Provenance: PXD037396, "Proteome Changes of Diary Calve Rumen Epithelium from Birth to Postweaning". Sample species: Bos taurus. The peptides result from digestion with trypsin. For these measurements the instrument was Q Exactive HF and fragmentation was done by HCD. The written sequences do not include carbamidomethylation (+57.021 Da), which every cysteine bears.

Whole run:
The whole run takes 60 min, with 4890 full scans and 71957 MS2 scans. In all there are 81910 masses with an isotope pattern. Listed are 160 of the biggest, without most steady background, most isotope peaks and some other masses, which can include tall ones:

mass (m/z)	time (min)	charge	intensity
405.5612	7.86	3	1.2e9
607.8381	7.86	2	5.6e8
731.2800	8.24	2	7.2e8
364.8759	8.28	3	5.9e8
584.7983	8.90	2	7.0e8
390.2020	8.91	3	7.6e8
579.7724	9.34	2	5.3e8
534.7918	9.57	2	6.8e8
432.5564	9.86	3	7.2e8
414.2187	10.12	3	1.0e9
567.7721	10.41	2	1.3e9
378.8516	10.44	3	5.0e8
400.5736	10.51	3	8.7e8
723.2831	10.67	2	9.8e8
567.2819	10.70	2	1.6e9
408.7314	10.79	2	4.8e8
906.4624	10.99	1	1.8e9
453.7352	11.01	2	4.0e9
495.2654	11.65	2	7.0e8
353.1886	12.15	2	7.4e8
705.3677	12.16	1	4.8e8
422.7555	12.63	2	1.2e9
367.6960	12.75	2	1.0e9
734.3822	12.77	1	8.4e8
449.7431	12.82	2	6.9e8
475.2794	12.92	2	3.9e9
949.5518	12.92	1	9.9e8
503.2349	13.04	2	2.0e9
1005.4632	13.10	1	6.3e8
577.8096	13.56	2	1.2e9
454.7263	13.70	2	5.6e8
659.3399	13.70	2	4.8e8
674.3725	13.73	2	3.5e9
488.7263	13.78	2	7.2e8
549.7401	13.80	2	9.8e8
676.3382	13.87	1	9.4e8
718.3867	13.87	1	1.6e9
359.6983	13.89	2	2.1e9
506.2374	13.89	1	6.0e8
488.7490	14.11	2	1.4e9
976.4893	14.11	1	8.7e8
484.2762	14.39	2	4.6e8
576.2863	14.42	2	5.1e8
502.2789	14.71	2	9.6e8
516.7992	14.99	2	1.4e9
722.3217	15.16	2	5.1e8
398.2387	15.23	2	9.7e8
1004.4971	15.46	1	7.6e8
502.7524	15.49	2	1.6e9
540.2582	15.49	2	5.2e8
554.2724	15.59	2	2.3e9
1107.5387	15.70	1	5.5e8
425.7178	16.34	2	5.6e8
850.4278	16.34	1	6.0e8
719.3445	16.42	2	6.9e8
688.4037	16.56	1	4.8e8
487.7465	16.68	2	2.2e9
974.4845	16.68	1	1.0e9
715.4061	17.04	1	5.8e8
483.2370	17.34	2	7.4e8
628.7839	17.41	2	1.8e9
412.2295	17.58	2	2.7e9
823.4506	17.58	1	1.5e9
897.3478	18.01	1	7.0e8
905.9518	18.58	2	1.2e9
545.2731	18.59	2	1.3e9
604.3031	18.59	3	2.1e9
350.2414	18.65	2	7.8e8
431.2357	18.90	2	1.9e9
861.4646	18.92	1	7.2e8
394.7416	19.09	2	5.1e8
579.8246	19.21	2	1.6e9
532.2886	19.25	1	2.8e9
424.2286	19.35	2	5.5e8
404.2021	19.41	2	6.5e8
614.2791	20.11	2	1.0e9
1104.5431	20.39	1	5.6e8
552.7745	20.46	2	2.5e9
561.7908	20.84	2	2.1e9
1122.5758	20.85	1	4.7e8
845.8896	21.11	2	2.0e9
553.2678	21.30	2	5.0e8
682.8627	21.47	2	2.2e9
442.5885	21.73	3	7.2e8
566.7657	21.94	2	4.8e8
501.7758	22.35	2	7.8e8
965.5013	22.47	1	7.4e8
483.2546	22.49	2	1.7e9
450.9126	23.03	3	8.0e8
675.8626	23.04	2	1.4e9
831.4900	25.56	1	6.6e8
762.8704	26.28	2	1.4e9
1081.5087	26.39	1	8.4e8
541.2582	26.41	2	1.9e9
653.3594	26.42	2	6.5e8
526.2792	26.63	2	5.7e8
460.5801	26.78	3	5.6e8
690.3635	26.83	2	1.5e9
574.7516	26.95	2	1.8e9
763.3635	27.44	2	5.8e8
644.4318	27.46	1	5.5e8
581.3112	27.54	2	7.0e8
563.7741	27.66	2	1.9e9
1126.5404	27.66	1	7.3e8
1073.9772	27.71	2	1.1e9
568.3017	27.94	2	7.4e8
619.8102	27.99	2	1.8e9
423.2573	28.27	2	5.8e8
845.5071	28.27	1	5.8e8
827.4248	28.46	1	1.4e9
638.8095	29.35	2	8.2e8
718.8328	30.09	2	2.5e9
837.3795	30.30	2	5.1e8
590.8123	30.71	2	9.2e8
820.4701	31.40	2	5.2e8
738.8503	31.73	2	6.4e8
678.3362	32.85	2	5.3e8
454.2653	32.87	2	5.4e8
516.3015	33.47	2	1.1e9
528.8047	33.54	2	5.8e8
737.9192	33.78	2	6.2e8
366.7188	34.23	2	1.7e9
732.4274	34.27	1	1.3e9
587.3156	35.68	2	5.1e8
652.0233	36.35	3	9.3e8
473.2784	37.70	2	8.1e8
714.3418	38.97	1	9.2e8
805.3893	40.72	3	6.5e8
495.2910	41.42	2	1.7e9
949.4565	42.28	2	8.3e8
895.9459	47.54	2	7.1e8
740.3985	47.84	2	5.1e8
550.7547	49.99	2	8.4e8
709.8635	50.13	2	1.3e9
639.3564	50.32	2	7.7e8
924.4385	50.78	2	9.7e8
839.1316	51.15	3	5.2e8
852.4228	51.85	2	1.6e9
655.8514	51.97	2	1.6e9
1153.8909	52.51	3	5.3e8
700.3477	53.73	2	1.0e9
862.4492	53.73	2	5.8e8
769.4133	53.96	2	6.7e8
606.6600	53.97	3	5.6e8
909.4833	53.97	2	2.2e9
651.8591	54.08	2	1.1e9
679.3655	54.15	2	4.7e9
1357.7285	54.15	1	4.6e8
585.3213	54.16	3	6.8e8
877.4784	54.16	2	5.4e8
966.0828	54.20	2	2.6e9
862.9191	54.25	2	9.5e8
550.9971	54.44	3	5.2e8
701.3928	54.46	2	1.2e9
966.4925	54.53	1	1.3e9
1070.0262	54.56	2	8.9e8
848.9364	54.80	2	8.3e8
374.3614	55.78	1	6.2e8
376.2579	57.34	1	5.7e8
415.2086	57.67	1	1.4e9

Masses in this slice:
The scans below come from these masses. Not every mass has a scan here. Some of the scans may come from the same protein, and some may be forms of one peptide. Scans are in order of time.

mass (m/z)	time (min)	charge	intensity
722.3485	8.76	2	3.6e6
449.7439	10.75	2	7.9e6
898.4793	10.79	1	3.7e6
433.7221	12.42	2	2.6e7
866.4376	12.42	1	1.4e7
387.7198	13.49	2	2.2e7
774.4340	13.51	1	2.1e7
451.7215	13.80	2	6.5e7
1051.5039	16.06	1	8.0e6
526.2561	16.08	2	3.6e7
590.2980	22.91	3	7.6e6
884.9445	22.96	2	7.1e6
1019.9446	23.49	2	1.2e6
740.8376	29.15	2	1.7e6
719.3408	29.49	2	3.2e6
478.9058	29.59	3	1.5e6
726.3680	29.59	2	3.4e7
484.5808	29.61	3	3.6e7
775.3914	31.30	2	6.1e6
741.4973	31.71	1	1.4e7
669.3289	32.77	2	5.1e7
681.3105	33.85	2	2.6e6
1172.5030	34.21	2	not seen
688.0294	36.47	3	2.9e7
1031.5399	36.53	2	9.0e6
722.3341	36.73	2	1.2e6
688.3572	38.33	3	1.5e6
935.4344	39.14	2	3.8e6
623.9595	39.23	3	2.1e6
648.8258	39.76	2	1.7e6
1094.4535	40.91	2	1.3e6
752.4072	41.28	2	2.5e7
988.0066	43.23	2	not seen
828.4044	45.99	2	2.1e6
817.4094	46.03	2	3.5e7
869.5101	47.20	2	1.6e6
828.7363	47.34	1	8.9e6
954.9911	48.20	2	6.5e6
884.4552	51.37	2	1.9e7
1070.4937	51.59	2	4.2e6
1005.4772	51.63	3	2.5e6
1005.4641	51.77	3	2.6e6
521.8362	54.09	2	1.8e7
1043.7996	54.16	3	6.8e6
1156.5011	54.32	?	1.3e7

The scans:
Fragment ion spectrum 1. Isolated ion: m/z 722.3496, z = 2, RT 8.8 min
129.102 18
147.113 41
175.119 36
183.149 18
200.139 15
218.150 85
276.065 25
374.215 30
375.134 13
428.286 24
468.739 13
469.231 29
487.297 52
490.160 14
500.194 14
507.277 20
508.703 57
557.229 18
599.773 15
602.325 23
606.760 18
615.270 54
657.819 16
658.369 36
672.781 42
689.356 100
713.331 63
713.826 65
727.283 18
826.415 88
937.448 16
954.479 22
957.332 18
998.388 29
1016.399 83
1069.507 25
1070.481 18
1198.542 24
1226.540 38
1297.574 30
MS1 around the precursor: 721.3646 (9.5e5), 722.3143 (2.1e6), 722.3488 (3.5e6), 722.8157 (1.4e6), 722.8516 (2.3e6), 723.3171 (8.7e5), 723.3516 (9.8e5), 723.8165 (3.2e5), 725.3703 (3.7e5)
ID: EGEDNSNRNPIAK
Posterior probability: 90%
Other contenders: -
Source protein: Desmoglein 3 (DSG3, E1BM91)
Peak identities:
147.113 y1+
218.150 y2+
428.286 y4+
507.277 y9++
657.819 y12++
1016.399 b9+
508.703 b9++
557.229 b10++
1226.540 b11+
1297.574 b12+
129.102 y1-H2O+
200.139 y2-H2O+
998.388 b9-H2O+
500.194 b9-NH3++
1198.542 a11+
713.331 precursor-H2O++
713.826 precursor-NH3++
Probably co-isolated: VDCDQHSDIAQR/2 at m/z 722.31, with y1+ 175.119, y3+ 374.215, b3+ 375.134, y4+ 487.297, b4+ 490.160, y5+ 602.325, y6+ 689.356, y7+ 826.415, y8+ 954.479, b8+ 957.332, y9+ 1069.507

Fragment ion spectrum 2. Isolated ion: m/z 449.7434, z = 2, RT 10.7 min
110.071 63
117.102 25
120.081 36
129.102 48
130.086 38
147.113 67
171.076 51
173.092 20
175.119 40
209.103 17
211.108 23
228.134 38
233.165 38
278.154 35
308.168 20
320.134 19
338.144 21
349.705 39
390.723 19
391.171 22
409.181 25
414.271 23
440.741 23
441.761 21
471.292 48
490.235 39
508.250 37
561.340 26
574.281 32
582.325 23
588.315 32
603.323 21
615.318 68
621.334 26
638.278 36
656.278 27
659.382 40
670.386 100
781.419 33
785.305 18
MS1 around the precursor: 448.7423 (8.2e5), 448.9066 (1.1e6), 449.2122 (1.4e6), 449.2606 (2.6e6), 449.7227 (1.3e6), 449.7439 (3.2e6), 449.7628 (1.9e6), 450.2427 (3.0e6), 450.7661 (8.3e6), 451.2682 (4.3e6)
ID: EAHAVLMK
Posterior probability: 99%
Other contenders: -
Source protein: glutathione transferase (GSTT3, Q0VCS8)
Peak identities:
147.113 y1+
278.154 y2+
561.340 y5+
349.705 y6++
338.144 b3+
409.181 b4+
508.250 b5+
621.334 b6+
129.102 y1-H2O+
130.086 y1-NH3+
320.134 b3-H2O+
391.171 b4-H2O+
490.235 b5-H2O+
603.323 b6-H2O+
173.092 a2+
440.741 precursor-H2O++
110.071 H immonium

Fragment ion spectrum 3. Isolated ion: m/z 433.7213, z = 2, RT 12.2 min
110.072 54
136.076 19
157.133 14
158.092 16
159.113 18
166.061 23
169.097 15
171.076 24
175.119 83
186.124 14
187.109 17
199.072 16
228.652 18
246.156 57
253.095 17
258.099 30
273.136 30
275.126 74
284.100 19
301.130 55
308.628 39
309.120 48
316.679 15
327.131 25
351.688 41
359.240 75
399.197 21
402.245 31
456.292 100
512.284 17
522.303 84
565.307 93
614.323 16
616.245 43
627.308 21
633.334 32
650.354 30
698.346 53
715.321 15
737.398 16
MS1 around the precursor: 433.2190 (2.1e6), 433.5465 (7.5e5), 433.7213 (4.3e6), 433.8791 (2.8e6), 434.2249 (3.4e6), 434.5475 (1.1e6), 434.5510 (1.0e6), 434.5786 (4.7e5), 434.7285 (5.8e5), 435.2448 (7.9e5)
ID: ESQYLAR
Posterior probability: 99%
Other contenders: -
Source protein: Desmoglein 3 (DSG3, E1BM91)
Peak identities:
175.119 y1+
246.156 y2+
359.240 y3+
522.303 y4+
737.398 y6+
158.092 y1-NH3+
633.334 y5-NH3+
199.072 b2-H2O+
327.131 b3-H2O+
136.076 Y immonium

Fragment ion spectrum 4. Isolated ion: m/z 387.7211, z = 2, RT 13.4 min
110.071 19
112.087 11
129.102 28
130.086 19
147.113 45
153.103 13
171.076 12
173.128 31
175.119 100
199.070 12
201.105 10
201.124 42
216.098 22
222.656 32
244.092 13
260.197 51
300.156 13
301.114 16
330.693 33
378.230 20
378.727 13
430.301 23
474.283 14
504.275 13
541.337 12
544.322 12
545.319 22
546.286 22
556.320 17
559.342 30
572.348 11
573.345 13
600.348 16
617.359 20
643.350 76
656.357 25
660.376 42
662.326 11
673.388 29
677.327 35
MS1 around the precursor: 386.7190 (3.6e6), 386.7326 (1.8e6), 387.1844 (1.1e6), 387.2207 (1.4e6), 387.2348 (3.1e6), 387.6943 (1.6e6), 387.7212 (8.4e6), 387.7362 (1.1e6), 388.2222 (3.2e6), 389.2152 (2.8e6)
ID: TNEGILK
Posterior probability: 99%
Other contenders: -
Source protein: Desmoglein 3 (DSG3, E1BM91)
Peak identities:
147.113 y1+
260.197 y2+
430.301 y4+
559.342 y5+
673.388 y6+
216.098 b2+
129.102 y1-H2O+
130.086 y1-NH3+
541.337 y5-H2O+
656.357 y6-NH3+
199.070 b2-NH3+
300.156 int(EGI)
301.114 int(NEG)

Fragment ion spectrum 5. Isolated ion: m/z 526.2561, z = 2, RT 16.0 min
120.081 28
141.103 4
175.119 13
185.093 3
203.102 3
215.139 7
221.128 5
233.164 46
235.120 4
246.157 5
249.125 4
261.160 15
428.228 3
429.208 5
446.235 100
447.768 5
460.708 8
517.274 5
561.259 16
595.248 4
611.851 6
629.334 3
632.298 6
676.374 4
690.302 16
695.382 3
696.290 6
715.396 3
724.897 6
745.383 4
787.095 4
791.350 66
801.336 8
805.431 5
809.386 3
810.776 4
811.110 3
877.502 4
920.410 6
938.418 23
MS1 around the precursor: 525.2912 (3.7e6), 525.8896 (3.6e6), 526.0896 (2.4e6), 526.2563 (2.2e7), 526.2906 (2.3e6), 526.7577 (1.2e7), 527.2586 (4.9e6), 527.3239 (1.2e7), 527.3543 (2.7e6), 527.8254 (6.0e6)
ID: IFTEDPSSR
Posterior probability: 99%
Other contenders: -
Source protein: Desmoglein 3 (DSG3, E1BM91)
Peak identities:
175.119 y1+
446.235 y4+
561.259 y5+
690.302 y6+
791.350 y7+
938.418 y8+
261.160 b2+
428.228 y4-H2O+
429.208 y4-NH3+
920.410 y8-H2O+
460.708 y8-H2O++
233.164 a2+
185.093 int(PS)
221.128 int(FT-CO)
249.125 int(FT)
120.081 F immonium

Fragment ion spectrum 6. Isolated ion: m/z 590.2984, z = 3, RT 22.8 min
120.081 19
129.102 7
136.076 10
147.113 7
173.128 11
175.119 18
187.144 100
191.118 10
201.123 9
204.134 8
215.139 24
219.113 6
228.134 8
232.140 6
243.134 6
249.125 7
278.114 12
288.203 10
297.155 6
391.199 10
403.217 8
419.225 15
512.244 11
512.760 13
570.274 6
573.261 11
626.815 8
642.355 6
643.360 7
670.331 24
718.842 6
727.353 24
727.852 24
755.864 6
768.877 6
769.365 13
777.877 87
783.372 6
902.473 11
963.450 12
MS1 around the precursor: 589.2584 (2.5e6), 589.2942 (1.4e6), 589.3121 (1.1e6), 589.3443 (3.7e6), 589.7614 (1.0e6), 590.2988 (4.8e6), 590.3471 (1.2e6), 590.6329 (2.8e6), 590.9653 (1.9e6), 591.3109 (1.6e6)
ID: TLTNSLDREQVSSYR
Posterior probability: 99%
Other contenders: -
Source protein: Desmoglein 3 (DSG3, E1BM91)
Peak identities:
175.119 y1+
512.244 y4+
512.760 y8++
570.274 y9++
626.815 y10++
670.331 y11++
727.353 y12++
777.877 y13++
215.139 b2+
297.155 y5-H2O++
718.842 y12-NH3++
768.877 y13-H2O++
769.365 y13-NH3++
187.144 a2+
173.128 int(SL-CO)
201.123 int(SL)
228.134 int(QV)
136.076 Y immonium
727.852 y12++ isotope

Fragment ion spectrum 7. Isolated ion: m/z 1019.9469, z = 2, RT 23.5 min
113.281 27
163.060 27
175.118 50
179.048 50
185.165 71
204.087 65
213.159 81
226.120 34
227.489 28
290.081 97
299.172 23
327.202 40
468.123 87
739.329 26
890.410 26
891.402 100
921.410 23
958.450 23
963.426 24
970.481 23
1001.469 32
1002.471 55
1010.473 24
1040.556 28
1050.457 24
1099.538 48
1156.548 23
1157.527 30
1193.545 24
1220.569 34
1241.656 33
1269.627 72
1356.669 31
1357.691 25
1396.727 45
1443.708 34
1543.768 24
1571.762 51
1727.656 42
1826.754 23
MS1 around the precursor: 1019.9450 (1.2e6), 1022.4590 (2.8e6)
ID: LVVSGADRDGEGLSSQCEC
Posterior probability: 99%
Other contenders: -
Source protein: Desmoglein 3 (DSG3, E1BM91)
Peak identities:
179.048 y1+
468.123 y3+
1727.656 y16+
1826.754 y17+
213.159 b2+
970.481 b10+
1099.538 b11+
1156.548 b12+
1269.627 b13+
1356.669 b14+
1443.708 b15+
1571.762 b16+
290.081 y2-H2O+
185.165 a2+
1543.768 a16+

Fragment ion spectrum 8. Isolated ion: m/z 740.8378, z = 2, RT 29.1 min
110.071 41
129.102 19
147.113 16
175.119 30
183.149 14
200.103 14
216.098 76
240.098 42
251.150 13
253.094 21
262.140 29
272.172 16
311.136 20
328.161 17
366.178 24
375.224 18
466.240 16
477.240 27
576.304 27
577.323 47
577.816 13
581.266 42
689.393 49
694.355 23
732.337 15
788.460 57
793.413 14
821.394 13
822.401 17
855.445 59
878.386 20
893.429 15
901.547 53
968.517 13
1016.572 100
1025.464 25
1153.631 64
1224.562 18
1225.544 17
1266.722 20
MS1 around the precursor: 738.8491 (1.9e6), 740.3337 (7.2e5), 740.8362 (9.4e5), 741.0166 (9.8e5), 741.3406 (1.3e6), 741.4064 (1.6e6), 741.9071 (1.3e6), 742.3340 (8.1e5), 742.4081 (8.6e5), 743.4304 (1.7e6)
ID: QQAQFDECVLDK
Posterior probability: 99%
Other contenders: -
Source protein: NADH dehydrogenase [ubiquinone] 1 alpha subcomplex subunit 8 (NDUFA8, P42029)
Peak identities:
147.113 y1+
262.140 y2+
375.224 y3+
878.386 y7+
1025.464 y8+
1224.562 y10+
328.161 b3+
129.102 y1-H2O+
240.098 b2-NH3+
311.136 b3-NH3+
732.337 precursor-NH3++

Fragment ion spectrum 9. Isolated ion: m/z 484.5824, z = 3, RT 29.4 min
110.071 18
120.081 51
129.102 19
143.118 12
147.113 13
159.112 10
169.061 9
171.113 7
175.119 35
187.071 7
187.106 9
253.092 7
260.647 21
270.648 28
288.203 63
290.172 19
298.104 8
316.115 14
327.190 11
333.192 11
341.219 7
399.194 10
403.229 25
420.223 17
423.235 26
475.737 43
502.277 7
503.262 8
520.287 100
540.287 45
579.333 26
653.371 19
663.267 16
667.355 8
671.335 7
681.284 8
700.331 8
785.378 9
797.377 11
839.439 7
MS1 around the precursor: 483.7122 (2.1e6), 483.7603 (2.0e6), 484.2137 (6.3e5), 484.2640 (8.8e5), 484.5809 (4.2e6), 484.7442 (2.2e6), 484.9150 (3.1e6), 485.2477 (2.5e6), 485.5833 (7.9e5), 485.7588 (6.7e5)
ID: VKDVNDNFPTFR
Posterior probability: 90%
Other contenders: -
Source protein: Desmoglein 3 (DSG3, E1BM91)
Peak identities:
175.119 y1+
423.235 y3+
520.287 y4+
260.647 y4++
667.355 y5+
671.335 b6+
785.378 b7+
502.277 y4-H2O+
503.262 y4-NH3+
120.081 F immonium

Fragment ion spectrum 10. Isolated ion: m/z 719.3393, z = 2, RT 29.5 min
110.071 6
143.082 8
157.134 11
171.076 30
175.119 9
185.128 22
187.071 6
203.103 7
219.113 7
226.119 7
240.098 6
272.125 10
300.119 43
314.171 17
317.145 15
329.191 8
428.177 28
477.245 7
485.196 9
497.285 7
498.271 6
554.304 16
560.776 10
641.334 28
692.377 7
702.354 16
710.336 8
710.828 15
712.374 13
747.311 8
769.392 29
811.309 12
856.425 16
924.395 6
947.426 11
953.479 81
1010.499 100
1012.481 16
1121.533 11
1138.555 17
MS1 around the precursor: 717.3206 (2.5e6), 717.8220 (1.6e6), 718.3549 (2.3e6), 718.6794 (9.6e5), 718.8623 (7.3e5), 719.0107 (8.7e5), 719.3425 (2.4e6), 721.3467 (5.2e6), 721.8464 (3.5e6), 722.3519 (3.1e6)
ID: LAEISLGM[+15.9949]DDETK
Posterior probability: 90%
Other contenders: -
Source protein: Desmoglein 3 (DSG3, E1BM91)
Peak identities:
811.309 y7+
924.395 y8+
185.128 b2+
314.171 b3+
747.311 y7-CH4SO+
947.426 y9-CH4SO+
157.134 a2+
710.336 precursor-H2O++
710.828 precursor-NH3++

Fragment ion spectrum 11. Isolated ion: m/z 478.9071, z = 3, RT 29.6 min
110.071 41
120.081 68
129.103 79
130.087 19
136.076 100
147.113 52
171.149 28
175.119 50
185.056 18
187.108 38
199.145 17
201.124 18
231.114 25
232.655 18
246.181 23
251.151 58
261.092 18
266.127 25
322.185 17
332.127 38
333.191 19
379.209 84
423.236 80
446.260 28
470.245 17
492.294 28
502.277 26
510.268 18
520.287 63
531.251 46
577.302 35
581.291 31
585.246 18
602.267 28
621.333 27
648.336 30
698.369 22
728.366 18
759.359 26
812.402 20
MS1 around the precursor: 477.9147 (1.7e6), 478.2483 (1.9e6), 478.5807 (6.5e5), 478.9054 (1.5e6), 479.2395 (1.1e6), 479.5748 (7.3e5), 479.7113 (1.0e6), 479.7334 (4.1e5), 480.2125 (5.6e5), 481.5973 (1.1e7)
ID: VKDVN[-17.0265]DNFPTFR
Posterior probability: 20%
Other contenders: VKDVNDN[-17.0265]FPTFR (15%)
Positional isomers that this scan does not fully resolve.
Source protein: Desmoglein 3 (DSG3, E1BM91), if the peptide is right
Peak identities (first sequence):
175.119 y1+
322.185 y2+
423.236 y3+
520.287 y4+
502.277 y4-H2O+
120.081 F immonium

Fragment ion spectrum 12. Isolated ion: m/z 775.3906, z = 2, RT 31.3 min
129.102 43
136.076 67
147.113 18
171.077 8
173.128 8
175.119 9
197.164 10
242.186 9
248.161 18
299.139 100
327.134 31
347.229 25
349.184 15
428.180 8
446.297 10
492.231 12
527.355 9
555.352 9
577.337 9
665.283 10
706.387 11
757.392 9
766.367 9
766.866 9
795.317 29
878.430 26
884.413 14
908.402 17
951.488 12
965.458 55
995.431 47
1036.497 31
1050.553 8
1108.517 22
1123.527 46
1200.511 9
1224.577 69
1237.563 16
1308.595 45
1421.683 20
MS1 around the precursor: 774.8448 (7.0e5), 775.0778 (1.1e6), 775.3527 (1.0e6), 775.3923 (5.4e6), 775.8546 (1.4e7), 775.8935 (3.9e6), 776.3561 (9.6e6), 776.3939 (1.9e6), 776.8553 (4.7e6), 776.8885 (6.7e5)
ID: KLAEISLGMDDETK
Posterior probability: 99%
Other contenders: -
Source protein: Desmoglein 3 (DSG3, E1BM91)
Peak identities:
147.113 y1+
248.161 y2+
492.231 y4+
795.317 y7+
908.402 y8+
995.431 y9+
1108.517 y10+
1237.563 y11+
1308.595 y12+
1421.683 y13+
242.186 b2+
555.352 b5+
129.102 y1-H2O+
527.355 a5+
Probably co-isolated: YYTSASGDEMVSLK/2 at m/z 775.85, with b2+ 327.134, y3+ 347.229, b3+ 428.180, y4+ 446.297, y5+ 577.337, y8+ 878.430, y9+ 965.458, y10+ 1036.497, y11+ 1123.527, y12+ 1224.577

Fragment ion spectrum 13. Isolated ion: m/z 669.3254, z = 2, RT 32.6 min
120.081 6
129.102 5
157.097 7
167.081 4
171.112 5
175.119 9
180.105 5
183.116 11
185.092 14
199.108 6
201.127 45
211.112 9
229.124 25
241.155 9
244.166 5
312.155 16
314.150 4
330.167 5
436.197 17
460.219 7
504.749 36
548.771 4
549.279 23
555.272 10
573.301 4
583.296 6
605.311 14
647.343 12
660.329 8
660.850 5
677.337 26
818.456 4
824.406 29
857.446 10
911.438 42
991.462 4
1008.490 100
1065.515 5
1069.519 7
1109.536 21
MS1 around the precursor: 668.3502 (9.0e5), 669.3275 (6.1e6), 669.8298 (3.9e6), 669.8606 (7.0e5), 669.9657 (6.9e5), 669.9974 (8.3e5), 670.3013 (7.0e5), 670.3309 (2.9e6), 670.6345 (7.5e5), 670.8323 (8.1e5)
ID: EVTPSFQITCR
Posterior probability: 99%
Other contenders: -
Source protein: Desmoglein 3 (DSG3, E1BM91)
Peak identities:
175.119 y1+
436.197 y3+
549.279 y4+
677.337 y5+
824.406 y6+
911.438 y7+
1008.490 y8+
504.749 y8++
1109.536 y9+
555.272 y9++
330.167 b3+
991.462 y8-NH3+
312.155 b3-H2O+
157.097 int(PS-CO)
167.081 int(PS-H2O)
171.112 int(TP-CO)
185.092 int(PS)
199.108 int(TP)
460.219 int(PSFQ)
573.301 int(PSFQI)
120.081 F immonium

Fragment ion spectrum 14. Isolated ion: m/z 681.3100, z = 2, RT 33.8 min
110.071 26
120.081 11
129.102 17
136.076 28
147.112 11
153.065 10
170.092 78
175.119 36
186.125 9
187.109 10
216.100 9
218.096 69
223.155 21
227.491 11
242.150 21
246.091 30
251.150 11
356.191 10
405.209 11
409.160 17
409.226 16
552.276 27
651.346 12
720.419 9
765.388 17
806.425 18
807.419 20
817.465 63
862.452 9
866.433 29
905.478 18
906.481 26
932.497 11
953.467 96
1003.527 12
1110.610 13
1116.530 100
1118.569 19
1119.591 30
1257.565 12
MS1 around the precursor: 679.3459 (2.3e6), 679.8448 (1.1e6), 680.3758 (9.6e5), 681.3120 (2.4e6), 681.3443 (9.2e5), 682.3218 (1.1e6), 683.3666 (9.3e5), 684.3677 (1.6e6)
ID: NMYSTNVFTER
Posterior probability: 99%
Other contenders: -
Source protein: ARSB protein (ARSB, A6QLZ3)
Peak identities:
175.119 y1+
405.209 y3+
552.276 y4+
651.346 y5+
765.388 y6+
866.433 y7+
953.467 y8+
1116.530 y9+
246.091 b2+
218.096 a2+
216.100 int(TN)
120.081 F immonium
136.076 Y immonium

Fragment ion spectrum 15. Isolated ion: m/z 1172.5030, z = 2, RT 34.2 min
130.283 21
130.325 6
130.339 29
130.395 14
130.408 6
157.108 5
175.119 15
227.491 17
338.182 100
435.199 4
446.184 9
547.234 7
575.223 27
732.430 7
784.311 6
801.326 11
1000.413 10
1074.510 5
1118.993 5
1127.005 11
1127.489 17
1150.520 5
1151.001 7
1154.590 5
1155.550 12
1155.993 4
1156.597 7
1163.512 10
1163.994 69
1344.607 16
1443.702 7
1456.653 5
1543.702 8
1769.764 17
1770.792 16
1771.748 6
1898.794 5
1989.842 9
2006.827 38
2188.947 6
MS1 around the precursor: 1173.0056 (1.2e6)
ID: RCEEPESLTLEVCQCDYR
Posterior probability: 90%
Other contenders: -
Source protein: Desmoglein 3 (DSG3, E1BM91)
Peak identities:
175.119 y1+
338.182 y2+
1000.413 y7+
1456.653 y11+
1543.702 y12+
1769.764 y14+
1898.794 y15+
446.184 b3+
575.223 b4+
801.326 b6+
1344.607 b11+
1443.702 b12+
2006.827 b16+
157.108 y1-H2O+
435.199 y3-H2O+
1163.512 precursor-H2O++
1163.994 precursor-NH3++

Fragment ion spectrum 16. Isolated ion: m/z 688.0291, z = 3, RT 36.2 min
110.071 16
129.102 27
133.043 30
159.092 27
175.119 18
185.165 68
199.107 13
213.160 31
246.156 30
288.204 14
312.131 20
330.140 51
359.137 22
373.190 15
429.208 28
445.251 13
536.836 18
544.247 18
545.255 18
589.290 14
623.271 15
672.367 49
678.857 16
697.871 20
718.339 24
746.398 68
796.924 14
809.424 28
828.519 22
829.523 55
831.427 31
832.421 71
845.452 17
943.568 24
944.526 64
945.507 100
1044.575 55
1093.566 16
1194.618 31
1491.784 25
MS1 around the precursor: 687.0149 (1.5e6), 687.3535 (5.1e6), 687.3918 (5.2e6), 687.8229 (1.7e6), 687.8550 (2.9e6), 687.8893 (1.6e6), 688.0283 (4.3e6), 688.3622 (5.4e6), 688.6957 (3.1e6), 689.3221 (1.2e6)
ID: VICPTPSITGNLHGPTELR
Posterior probability: 99%
Other contenders: -
Source protein: Desmoglein 3 (DSG3, E1BM91)
Peak identities:
175.119 y1+
288.204 y2+
672.367 y6+
809.424 y7+
1093.566 y10+
1194.618 y11+
697.871 y13++
1491.784 y14+
746.398 y14++
796.924 y15++
845.452 y16++
213.160 b2+
373.190 b3+
185.165 a2+
359.137 int(CPT)
110.071 H immonium
133.043 C(cam) immonium

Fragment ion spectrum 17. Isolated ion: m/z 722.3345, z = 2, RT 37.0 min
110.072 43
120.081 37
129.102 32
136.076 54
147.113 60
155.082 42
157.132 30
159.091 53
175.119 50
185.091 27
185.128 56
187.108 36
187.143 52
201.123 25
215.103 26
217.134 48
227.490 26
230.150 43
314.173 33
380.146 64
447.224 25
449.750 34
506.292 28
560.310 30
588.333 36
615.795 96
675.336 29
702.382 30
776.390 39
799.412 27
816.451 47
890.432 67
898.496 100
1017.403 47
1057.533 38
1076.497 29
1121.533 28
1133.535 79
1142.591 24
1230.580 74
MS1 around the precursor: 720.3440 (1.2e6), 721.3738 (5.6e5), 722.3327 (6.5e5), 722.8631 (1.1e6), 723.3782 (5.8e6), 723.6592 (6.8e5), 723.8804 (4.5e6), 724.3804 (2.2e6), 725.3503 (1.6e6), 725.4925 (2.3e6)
ID: LAEISLGMDDETK + a sodium ion in place of a proton (+21.982 Da) (site open)
Posterior probability: 40%
Other contenders: -
Source protein: Desmoglein 3 (DSG3, E1BM91), if the peptide is right
Peak identities:
147.113 y1+
1017.403 y9+
185.128 b2+
314.173 b3+
129.102 y1-H2O+
230.150 y2-H2O+
157.132 a2+

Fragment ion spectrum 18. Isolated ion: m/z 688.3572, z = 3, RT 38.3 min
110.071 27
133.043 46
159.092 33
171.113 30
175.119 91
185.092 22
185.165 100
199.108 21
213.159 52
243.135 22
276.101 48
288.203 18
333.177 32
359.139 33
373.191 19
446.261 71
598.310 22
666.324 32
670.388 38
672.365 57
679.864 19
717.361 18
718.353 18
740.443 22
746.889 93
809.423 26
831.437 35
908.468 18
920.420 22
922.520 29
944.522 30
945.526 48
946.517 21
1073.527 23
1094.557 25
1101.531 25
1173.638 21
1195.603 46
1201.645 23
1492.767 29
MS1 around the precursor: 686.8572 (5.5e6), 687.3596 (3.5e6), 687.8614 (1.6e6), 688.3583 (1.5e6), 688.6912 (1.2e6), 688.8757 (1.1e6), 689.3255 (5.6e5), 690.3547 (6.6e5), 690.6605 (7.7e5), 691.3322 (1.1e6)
Against scan 16, the neutral mass is about 0.98 Da heavier. The peaks in common include that scan's b2+, b3+, y1+, y2+, y6+ and y7+. Moved by the same mass, divided by the ion's charge: scan 16's y10+ to 1094.557, y11+ to 1195.603, y14+ to 1492.767, y14++ to 746.889.
ID: VICPTPSITGN[+0.9840]LHGPTELR
Posterior probability: 95%
Other contenders: -
Source protein: Desmoglein 3 (DSG3, E1BM91)
Peak identities:
175.119 y1+
288.203 y2+
672.365 y6+
809.423 y7+
922.520 y8+
1094.557 y10+
1195.603 y11+
598.310 y11++
1492.767 y14+
746.889 y14++
213.159 b2+
373.191 b3+
185.165 a2+
171.113 int(PT-CO)
185.092 int(PS)
199.108 int(PT)
243.135 int(EL)
359.139 int(CPT)
110.071 H immonium
133.043 C(cam) immonium

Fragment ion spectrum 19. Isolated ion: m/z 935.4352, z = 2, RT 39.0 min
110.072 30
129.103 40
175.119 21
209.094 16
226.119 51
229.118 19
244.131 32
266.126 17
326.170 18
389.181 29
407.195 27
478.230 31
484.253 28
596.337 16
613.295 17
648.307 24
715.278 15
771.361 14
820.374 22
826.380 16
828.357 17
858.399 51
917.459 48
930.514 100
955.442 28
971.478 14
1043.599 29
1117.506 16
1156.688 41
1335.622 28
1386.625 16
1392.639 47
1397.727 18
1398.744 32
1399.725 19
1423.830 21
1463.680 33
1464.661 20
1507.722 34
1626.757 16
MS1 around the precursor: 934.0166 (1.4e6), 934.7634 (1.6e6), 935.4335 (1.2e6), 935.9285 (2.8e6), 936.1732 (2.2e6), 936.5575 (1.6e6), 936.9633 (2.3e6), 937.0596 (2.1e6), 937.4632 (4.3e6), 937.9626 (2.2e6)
ID: DKYAGPYEFSVEHQSL
Posterior probability: 90%
Other contenders: -
Source protein: Desmoglein 3 (DSG3, E1BM91)
Peak identities:
484.253 y4+
613.295 y5+
1335.622 y11+
1392.639 y12+
1463.680 y13+
1626.757 y14+
244.131 b2+
407.195 b3+
478.230 b4+
1386.625 b12+
826.380 b14++
226.119 b2-H2O+
389.181 b3-H2O+
110.072 H immonium

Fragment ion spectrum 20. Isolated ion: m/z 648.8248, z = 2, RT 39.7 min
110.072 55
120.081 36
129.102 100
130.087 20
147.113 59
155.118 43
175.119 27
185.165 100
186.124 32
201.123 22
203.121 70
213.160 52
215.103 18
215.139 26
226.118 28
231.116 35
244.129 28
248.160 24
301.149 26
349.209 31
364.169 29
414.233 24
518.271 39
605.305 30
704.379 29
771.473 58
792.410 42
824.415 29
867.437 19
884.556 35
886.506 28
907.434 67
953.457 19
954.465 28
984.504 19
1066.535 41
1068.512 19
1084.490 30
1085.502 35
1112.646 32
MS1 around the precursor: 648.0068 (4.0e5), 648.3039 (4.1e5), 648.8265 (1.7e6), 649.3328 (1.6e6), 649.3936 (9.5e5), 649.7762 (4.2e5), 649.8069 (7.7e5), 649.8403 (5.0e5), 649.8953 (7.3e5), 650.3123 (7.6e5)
ID: VMLESFVDTQK
Posterior probability: 90%
Other contenders: -
Source protein: DNA replication licensing factor MCM2 (MCM2, A0AAA9RUK3)
Peak identities:
147.113 y1+
824.415 y7+
953.457 y8+
1066.535 y9+
231.116 b2+
129.102 y1-H2O+
130.087 y1-NH3+
203.121 a2+
120.081 F immonium
Probably co-isolated: GKDLIGVQNLLK/2 at m/z 649.40, with b2+ 186.124, b3+ 301.149, b4+ 414.233, y7+ 771.473, y8+ 884.556

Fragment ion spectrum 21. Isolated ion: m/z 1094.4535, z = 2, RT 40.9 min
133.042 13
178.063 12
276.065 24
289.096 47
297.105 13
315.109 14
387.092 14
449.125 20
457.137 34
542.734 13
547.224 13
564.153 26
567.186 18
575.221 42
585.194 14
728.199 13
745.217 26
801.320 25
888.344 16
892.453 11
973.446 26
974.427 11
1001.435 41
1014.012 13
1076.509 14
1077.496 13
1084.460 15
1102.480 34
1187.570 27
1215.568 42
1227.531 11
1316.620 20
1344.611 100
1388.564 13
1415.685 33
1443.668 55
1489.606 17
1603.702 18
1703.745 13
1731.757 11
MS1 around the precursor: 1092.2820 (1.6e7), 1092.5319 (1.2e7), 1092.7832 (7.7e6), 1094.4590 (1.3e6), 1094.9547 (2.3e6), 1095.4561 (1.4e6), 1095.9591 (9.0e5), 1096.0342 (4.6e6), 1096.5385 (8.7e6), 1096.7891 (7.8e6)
Relative to scan 15, the neutral mass is about 156.10 Da lighter. Recurring here: that scan's b4+, b6+ and b11+.
ID: RCEEPESLTLEVCQCDY
Posterior probability: 99%
Other contenders: -
Source protein: Desmoglein 3 (DSG3, E1BM91)
Peak identities:
297.105 y2+
457.137 y3+
585.194 y4+
745.217 y5+
575.221 b4+
801.320 b6+
888.344 b7+
1001.435 b8+
1102.480 b9+
1215.568 b10+
1344.611 b11+
1443.668 b12+
1603.702 b13+
1731.757 b14+
567.186 y4-H2O+
728.199 y5-NH3+
1084.460 b9-H2O+
542.734 b9-H2O++
547.224 a4+
1187.570 a10+
1415.685 a12+
276.065 int(CD)
289.096 int(CQ)
449.125 int(CQC)
564.153 int(CQCD)
133.042 C(cam) immonium

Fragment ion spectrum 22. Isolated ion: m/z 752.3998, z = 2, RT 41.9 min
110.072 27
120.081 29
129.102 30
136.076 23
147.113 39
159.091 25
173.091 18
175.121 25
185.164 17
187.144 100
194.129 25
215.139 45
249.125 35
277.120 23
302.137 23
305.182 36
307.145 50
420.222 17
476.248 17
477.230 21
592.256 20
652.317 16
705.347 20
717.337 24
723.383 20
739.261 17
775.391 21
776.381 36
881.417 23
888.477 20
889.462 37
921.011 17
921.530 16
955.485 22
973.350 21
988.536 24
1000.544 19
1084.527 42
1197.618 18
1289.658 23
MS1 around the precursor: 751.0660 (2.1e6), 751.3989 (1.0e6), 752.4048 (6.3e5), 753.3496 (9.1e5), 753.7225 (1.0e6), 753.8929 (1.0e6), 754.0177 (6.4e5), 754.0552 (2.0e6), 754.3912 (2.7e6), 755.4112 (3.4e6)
ID: TITAEVLAIDGN[+0.9840]TGK
Posterior probability: 98%
Other contenders: -
Source protein: Desmoglein 3 (DSG3, E1BM91)
Peak identities:
147.113 y1+
305.182 y3+
477.230 y5+
592.256 y6+
705.347 y7+
776.381 y8+
889.462 y9+
988.536 y10+
1289.658 y13+
215.139 b2+
129.102 y1-H2O+
187.144 a2+
302.137 int(TAE)

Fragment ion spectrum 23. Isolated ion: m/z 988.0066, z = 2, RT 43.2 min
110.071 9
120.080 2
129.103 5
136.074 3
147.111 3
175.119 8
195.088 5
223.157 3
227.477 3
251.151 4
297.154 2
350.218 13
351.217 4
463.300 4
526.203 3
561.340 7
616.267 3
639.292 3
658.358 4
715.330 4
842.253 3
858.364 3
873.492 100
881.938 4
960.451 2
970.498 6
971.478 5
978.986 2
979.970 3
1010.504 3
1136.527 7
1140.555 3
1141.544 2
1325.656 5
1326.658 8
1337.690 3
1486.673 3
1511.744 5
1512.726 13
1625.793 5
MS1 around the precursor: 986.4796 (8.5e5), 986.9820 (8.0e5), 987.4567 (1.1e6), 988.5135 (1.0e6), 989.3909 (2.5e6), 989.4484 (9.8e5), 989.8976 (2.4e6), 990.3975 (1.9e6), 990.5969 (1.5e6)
ID: LVHLWSVESHQ[+0.9840]PLWSR
Posterior probability: 75%
Other contenders: -
Source protein: EMAP like 2 (EML2, A0A3Q1LJU5), if the peptide is right
Peak identities:
175.119 y1+
658.358 y5+
1140.555 y9+
1326.658 y11+
1512.726 y12+
1625.793 y13+
881.938 y14++
350.218 b3+
463.300 b4+
110.071 H immonium

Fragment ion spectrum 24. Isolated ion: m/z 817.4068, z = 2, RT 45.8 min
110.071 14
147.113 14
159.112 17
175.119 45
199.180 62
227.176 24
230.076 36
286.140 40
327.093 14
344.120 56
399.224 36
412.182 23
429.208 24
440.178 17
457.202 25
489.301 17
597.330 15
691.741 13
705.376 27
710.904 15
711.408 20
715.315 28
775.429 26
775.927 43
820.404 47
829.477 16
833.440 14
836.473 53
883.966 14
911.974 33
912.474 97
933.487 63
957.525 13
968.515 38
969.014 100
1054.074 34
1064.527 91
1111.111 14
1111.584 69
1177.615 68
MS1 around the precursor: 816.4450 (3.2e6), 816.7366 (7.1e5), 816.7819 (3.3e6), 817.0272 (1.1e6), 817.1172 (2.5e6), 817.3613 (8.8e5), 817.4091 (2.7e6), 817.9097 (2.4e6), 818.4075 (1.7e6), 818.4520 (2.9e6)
ID: NDGGLLMIDSETAGIK
Posterior probability: 99%
Other contenders: -
Source protein: Desmoglein 3 (DSG3, E1BM91)
Peak identities:
147.113 y1+
489.301 y5+
705.376 y7+
820.404 y8+
933.487 y9+
1064.527 y10+
1177.615 y11+
230.076 b2+
344.120 b4+
457.202 b5+
327.093 b4-NH3+
440.178 b5-NH3+
429.208 a5+

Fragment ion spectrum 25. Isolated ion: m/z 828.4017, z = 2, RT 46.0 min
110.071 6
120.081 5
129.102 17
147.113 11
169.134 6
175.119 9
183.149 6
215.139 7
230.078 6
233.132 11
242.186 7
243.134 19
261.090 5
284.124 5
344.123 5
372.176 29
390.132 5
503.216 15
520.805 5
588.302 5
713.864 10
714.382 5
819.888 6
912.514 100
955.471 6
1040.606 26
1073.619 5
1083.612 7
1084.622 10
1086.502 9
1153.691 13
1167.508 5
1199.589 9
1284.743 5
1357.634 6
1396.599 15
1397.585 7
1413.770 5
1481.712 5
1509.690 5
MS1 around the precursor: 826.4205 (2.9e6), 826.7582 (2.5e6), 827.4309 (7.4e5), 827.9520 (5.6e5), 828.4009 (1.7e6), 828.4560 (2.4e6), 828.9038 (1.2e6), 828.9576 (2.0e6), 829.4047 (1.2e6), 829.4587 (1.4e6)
Compared with scan 24, this peptide measures about 21.99 Da heavier. Shared peaks include scan 24's b2+, b4+ and y1+. Shifted by that mass: scan 24's y9+ to 955.471, y10+ to 1086.502, y11+ to 1199.589.
ID: NDGGLLMIDSETAGIK, carrying a sodium ion in place of a proton (+21.982 Da) at an undetermined site
Posterior probability: 90%
Other contenders: -
Source protein: Desmoglein 3 (DSG3, E1BM91)
Peak identities:
147.113 y1+
955.471 y9+
1086.502 y10+
1199.589 y11+
713.864 y14++
230.078 b2+
344.123 b4+
1167.508 b11+
1396.599 b14+
1509.690 b15+
129.102 y1-H2O+
242.186 y2-H2O+
819.888 precursor-NH3++

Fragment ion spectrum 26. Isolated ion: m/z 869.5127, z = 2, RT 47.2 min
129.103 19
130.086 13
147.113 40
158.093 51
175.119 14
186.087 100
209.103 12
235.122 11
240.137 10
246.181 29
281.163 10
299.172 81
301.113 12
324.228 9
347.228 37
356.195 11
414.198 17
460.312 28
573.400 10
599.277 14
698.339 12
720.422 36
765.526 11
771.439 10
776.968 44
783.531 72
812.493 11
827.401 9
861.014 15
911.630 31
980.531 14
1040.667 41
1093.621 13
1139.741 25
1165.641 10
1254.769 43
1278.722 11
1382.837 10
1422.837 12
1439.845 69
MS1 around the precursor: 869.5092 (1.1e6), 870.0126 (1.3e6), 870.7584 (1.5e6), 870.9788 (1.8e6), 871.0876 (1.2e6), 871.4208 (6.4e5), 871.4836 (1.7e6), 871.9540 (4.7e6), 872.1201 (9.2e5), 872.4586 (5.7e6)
ID: NALGQDVEKPLILTVK
Posterior probability: 99%
Other contenders: -
Source protein: Desmoglein 3 (DSG3, E1BM91)
Peak identities:
147.113 y1+
246.181 y2+
347.228 y3+
460.312 y4+
573.400 y5+
783.531 y7+
911.630 y8+
1040.667 y9+
1139.741 y10+
1254.769 y11+
1382.837 y12+
1439.845 y13+
720.422 y13++
776.968 y14++
812.493 y15++
186.087 b2+
299.172 b3+
356.195 b4+
599.277 b6+
698.339 b7+
827.401 b8+
1165.641 b11+
1278.722 b12+
129.103 y1-H2O+
130.086 y1-NH3+
765.526 y7-H2O+
1422.837 y13-NH3+
281.163 b3-H2O+
158.093 a2+
301.113 int(GQD)
324.228 int(PLI)
414.198 int(LGQD)

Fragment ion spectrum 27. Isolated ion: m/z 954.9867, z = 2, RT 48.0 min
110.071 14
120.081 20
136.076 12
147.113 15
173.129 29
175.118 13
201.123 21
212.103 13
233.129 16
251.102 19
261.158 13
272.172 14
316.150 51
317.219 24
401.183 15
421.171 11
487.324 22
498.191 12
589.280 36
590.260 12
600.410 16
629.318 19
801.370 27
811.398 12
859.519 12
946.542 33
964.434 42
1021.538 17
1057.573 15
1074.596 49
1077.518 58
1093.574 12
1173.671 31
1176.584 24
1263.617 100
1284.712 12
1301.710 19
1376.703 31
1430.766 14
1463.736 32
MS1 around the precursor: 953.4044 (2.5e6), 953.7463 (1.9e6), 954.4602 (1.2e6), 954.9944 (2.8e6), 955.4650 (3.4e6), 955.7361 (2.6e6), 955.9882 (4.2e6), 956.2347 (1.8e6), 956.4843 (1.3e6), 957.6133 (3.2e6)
ID: SLDYEQVQSMQLGIAVK
Posterior probability: 99%
Other contenders: -
Source protein: Desmoglein 3 (DSG3, E1BM91)
Peak identities:
147.113 y1+
317.219 y3+
487.324 y5+
600.410 y6+
946.542 y9+
1074.596 y10+
1173.671 y11+
1301.710 y12+
1430.766 y13+
201.123 b2+
316.150 b3+
1057.573 y10-NH3+
1284.712 y12-NH3+
173.129 a2+
421.171 int(YEQ)
136.076 Y immonium
Probably co-isolated: EGPYSISVLYGDEEVPR/2 at m/z 955.46, with y1+ 175.118, y2+ 272.172, y7+ 801.370, y8+ 964.434, y9+ 1077.518, y10+ 1176.584, y11+ 1263.617, y12+ 1376.703, y13+ 1463.736

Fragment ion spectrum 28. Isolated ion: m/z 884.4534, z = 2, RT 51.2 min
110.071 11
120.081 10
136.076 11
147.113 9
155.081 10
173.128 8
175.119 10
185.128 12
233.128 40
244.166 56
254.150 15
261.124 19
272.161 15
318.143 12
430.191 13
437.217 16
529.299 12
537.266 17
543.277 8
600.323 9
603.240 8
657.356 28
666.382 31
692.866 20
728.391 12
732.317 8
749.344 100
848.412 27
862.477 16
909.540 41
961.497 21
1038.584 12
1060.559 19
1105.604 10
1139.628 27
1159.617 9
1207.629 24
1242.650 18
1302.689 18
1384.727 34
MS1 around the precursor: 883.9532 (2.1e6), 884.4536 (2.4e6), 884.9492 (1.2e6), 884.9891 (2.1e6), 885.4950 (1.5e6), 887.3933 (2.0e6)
ID: TSTGTIFVLVPDFNEK
Posterior probability: 90%
Other contenders: -
Source protein: Desmoglein 3 (DSG3, E1BM91)
Peak identities:
147.113 y1+
537.266 y4+
749.344 y6+
848.412 y7+
961.497 y8+
1060.559 y9+
1207.629 y10+
732.317 y6-NH3+
430.191 b5-H2O+
543.277 b6-H2O+
254.150 int(GTI-H2O)
272.161 int(GTI)
603.240 int(PDFNE)
120.081 F immonium

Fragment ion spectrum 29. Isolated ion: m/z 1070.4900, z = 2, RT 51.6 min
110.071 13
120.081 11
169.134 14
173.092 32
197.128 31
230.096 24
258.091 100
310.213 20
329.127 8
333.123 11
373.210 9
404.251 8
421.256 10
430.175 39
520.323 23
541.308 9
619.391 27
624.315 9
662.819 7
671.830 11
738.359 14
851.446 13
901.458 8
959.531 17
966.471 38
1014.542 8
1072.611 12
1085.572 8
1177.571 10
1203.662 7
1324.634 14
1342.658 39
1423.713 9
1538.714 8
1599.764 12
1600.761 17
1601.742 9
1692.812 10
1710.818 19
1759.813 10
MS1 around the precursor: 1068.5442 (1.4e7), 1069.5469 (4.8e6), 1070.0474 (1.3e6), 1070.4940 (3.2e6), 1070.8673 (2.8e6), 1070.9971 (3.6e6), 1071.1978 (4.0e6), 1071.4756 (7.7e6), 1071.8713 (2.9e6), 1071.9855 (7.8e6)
ID: MELLHNIDPNFVDTAPCPG
Posterior probability: 99%
Other contenders: -
Source protein: ARSB protein (ARSB, A6QLZ3)
Peak identities:
173.092 y2+
333.123 y3+
430.175 y4+
624.315 b5+
738.359 b6+
851.446 b7+
966.471 b8+
1177.571 b10+
1324.634 b11+
662.819 b11++
1423.713 b12+
1538.714 b13+
1710.818 b15+
1692.812 b15-H2O+
329.127 int(APC)
110.071 H immonium
120.081 F immonium

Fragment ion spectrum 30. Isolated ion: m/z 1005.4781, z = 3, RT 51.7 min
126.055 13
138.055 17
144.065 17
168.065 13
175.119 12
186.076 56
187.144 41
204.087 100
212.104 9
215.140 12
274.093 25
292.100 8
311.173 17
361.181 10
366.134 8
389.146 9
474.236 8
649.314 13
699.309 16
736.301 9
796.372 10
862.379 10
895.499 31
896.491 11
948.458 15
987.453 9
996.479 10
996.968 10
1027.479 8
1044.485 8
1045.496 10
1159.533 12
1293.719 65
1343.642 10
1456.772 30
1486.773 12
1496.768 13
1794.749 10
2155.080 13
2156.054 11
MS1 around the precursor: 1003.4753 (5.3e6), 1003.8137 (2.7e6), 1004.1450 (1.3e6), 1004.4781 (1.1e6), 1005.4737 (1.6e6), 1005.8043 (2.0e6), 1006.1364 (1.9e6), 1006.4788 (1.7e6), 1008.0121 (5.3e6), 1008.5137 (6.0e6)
ID: unidentified

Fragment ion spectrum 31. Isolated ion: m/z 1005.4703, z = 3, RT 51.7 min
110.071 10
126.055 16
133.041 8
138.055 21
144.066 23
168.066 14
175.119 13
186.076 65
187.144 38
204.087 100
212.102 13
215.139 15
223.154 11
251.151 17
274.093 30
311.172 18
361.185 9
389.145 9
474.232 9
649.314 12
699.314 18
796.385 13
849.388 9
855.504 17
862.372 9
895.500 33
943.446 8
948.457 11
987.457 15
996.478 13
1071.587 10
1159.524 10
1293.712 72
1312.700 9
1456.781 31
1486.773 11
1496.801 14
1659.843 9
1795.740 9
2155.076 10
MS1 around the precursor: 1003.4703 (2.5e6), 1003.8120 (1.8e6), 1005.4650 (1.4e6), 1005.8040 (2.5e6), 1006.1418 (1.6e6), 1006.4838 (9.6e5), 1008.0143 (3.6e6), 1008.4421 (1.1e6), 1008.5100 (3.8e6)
ID: unknown

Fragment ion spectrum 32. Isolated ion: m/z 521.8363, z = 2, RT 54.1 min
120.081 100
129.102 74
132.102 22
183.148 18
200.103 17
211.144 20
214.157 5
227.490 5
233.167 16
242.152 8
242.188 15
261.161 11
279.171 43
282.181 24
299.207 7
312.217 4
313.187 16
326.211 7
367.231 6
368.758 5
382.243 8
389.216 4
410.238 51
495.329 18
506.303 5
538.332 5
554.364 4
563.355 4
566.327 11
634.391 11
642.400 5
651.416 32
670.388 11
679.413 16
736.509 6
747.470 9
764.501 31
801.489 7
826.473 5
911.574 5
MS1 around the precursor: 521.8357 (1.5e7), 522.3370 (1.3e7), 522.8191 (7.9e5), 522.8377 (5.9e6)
ID: LKPLAQLFL
Posterior probability: 95%
Other contenders: -
Source protein: glutathione transferase (GSTT3, Q0VCS8)
Peak identities:
132.102 y1+
279.171 y2+
801.489 y7+
242.188 b2+
651.416 b6+
326.211 b6++
764.501 b7+
911.574 b8+
261.161 y2-H2O+
634.391 b6-NH3+
747.470 b7-NH3+
736.509 a7+
183.148 int(PL-CO)
200.103 int(AQ)
211.144 int(PL)
214.157 int(QL-CO)
242.152 int(QL)
282.181 int(PLA)
313.187 int(LAQ)
389.216 int(QLF)
410.238 int(PLAQ)
120.081 F immonium

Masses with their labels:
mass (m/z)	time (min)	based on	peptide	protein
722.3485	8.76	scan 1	EGEDNSNRNPIAK	DSG3
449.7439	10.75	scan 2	EAHAVLMK	GSTT3
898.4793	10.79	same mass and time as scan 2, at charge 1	EAHAVLMK	GSTT3
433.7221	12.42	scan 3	ESQYLAR	DSG3
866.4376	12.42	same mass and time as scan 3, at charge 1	ESQYLAR	DSG3
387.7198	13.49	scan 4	TNEGILK	DSG3
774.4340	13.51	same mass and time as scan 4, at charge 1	TNEGILK	DSG3
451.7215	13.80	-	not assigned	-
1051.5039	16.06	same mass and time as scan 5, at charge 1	IFTEDPSSR	DSG3
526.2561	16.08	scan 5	IFTEDPSSR	DSG3
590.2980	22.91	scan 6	TLTNSLDREQVSSYR	DSG3
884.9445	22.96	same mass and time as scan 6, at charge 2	TLTNSLDREQVSSYR	DSG3
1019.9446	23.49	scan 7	LVVSGADRDGEGLSSQCEC	DSG3
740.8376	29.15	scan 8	QQAQFDECVLDK	NDUFA8
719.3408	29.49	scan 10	LAEISLGM[+15.9949]DDETK	DSG3
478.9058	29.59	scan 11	VKDVN[-17.0265]DNFPTFR (only a guess)	DSG3, if the peptide is right
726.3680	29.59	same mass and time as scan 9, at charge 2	VKDVNDNFPTFR	DSG3
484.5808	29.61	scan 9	VKDVNDNFPTFR	DSG3
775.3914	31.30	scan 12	KLAEISLGMDDETK	DSG3
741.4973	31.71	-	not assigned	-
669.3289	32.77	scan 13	EVTPSFQITCR	DSG3
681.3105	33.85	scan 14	NMYSTNVFTER	ARSB
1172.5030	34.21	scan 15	RCEEPESLTLEVCQCDYR	DSG3
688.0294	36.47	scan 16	VICPTPSITGNLHGPTELR	DSG3
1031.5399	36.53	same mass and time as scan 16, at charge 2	VICPTPSITGNLHGPTELR	DSG3
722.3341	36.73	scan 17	LAEISLGMDDETK, carrying a sodium ion in place of a proton (+21.982 Da) at an undetermined site (only a guess)	DSG3, if the peptide is right
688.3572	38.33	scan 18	VICPTPSITGN[+0.9840]LHGPTELR	DSG3
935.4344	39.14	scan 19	DKYAGPYEFSVEHQSL	DSG3
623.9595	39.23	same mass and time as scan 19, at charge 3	DKYAGPYEFSVEHQSL	DSG3
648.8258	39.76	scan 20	VMLESFVDTQK	MCM2
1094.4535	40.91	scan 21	RCEEPESLTLEVCQCDY	DSG3
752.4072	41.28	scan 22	TITAEVLAIDGN[+0.9840]TGK	DSG3
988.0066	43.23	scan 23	LVHLWSVESHQ[+0.9840]PLWSR (uncertain)	EML2, if the peptide is right
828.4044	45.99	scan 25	NDGGLLMIDSETAGIK, carrying a sodium ion in place of a proton (+21.982 Da) at an undetermined site	DSG3
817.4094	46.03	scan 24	NDGGLLMIDSETAGIK	DSG3
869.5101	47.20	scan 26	NALGQDVEKPLILTVK	DSG3
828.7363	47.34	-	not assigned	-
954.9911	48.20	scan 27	SLDYEQVQSMQLGIAVK	DSG3
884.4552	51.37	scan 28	TSTGTIFVLVPDFNEK	DSG3
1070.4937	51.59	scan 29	MELLHNIDPNFVDTAPCPG	ARSB
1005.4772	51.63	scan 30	not assigned	-
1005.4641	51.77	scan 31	not assigned	-
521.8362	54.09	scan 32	LKPLAQLFL	GSTT3
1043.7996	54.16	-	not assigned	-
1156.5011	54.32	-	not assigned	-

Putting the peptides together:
- Scans 1, 3, 4, 5, 6, 7, 9, 10, 12, 13, 15, 16, 18, 19, 21, 22, 24, 25, 26, 27 and 28: 19 peptides of Desmoglein 3 (DSG3, E1BM91). These scans cover residues 59-71, 117-127, 130-145, 219-252, 256-274, 323-329, 333-349, 429-444, 460-490, 518-533, 575-592, 842-855, 954-972 and 978-986 of its 988 residues. Scans 11 and 17 may belong here too.
- Scans 2 and 32: 2 peptides of glutathione transferase (GSTT3, Q0VCS8). These scans cover residues 209-216 and 231-239 of its 239 residues.
- Scans 14 and 29: 2 peptides of ARSB protein (ARSB, A6QLZ3). These scans cover residues 208-218 and 389-407 of its 533 residues.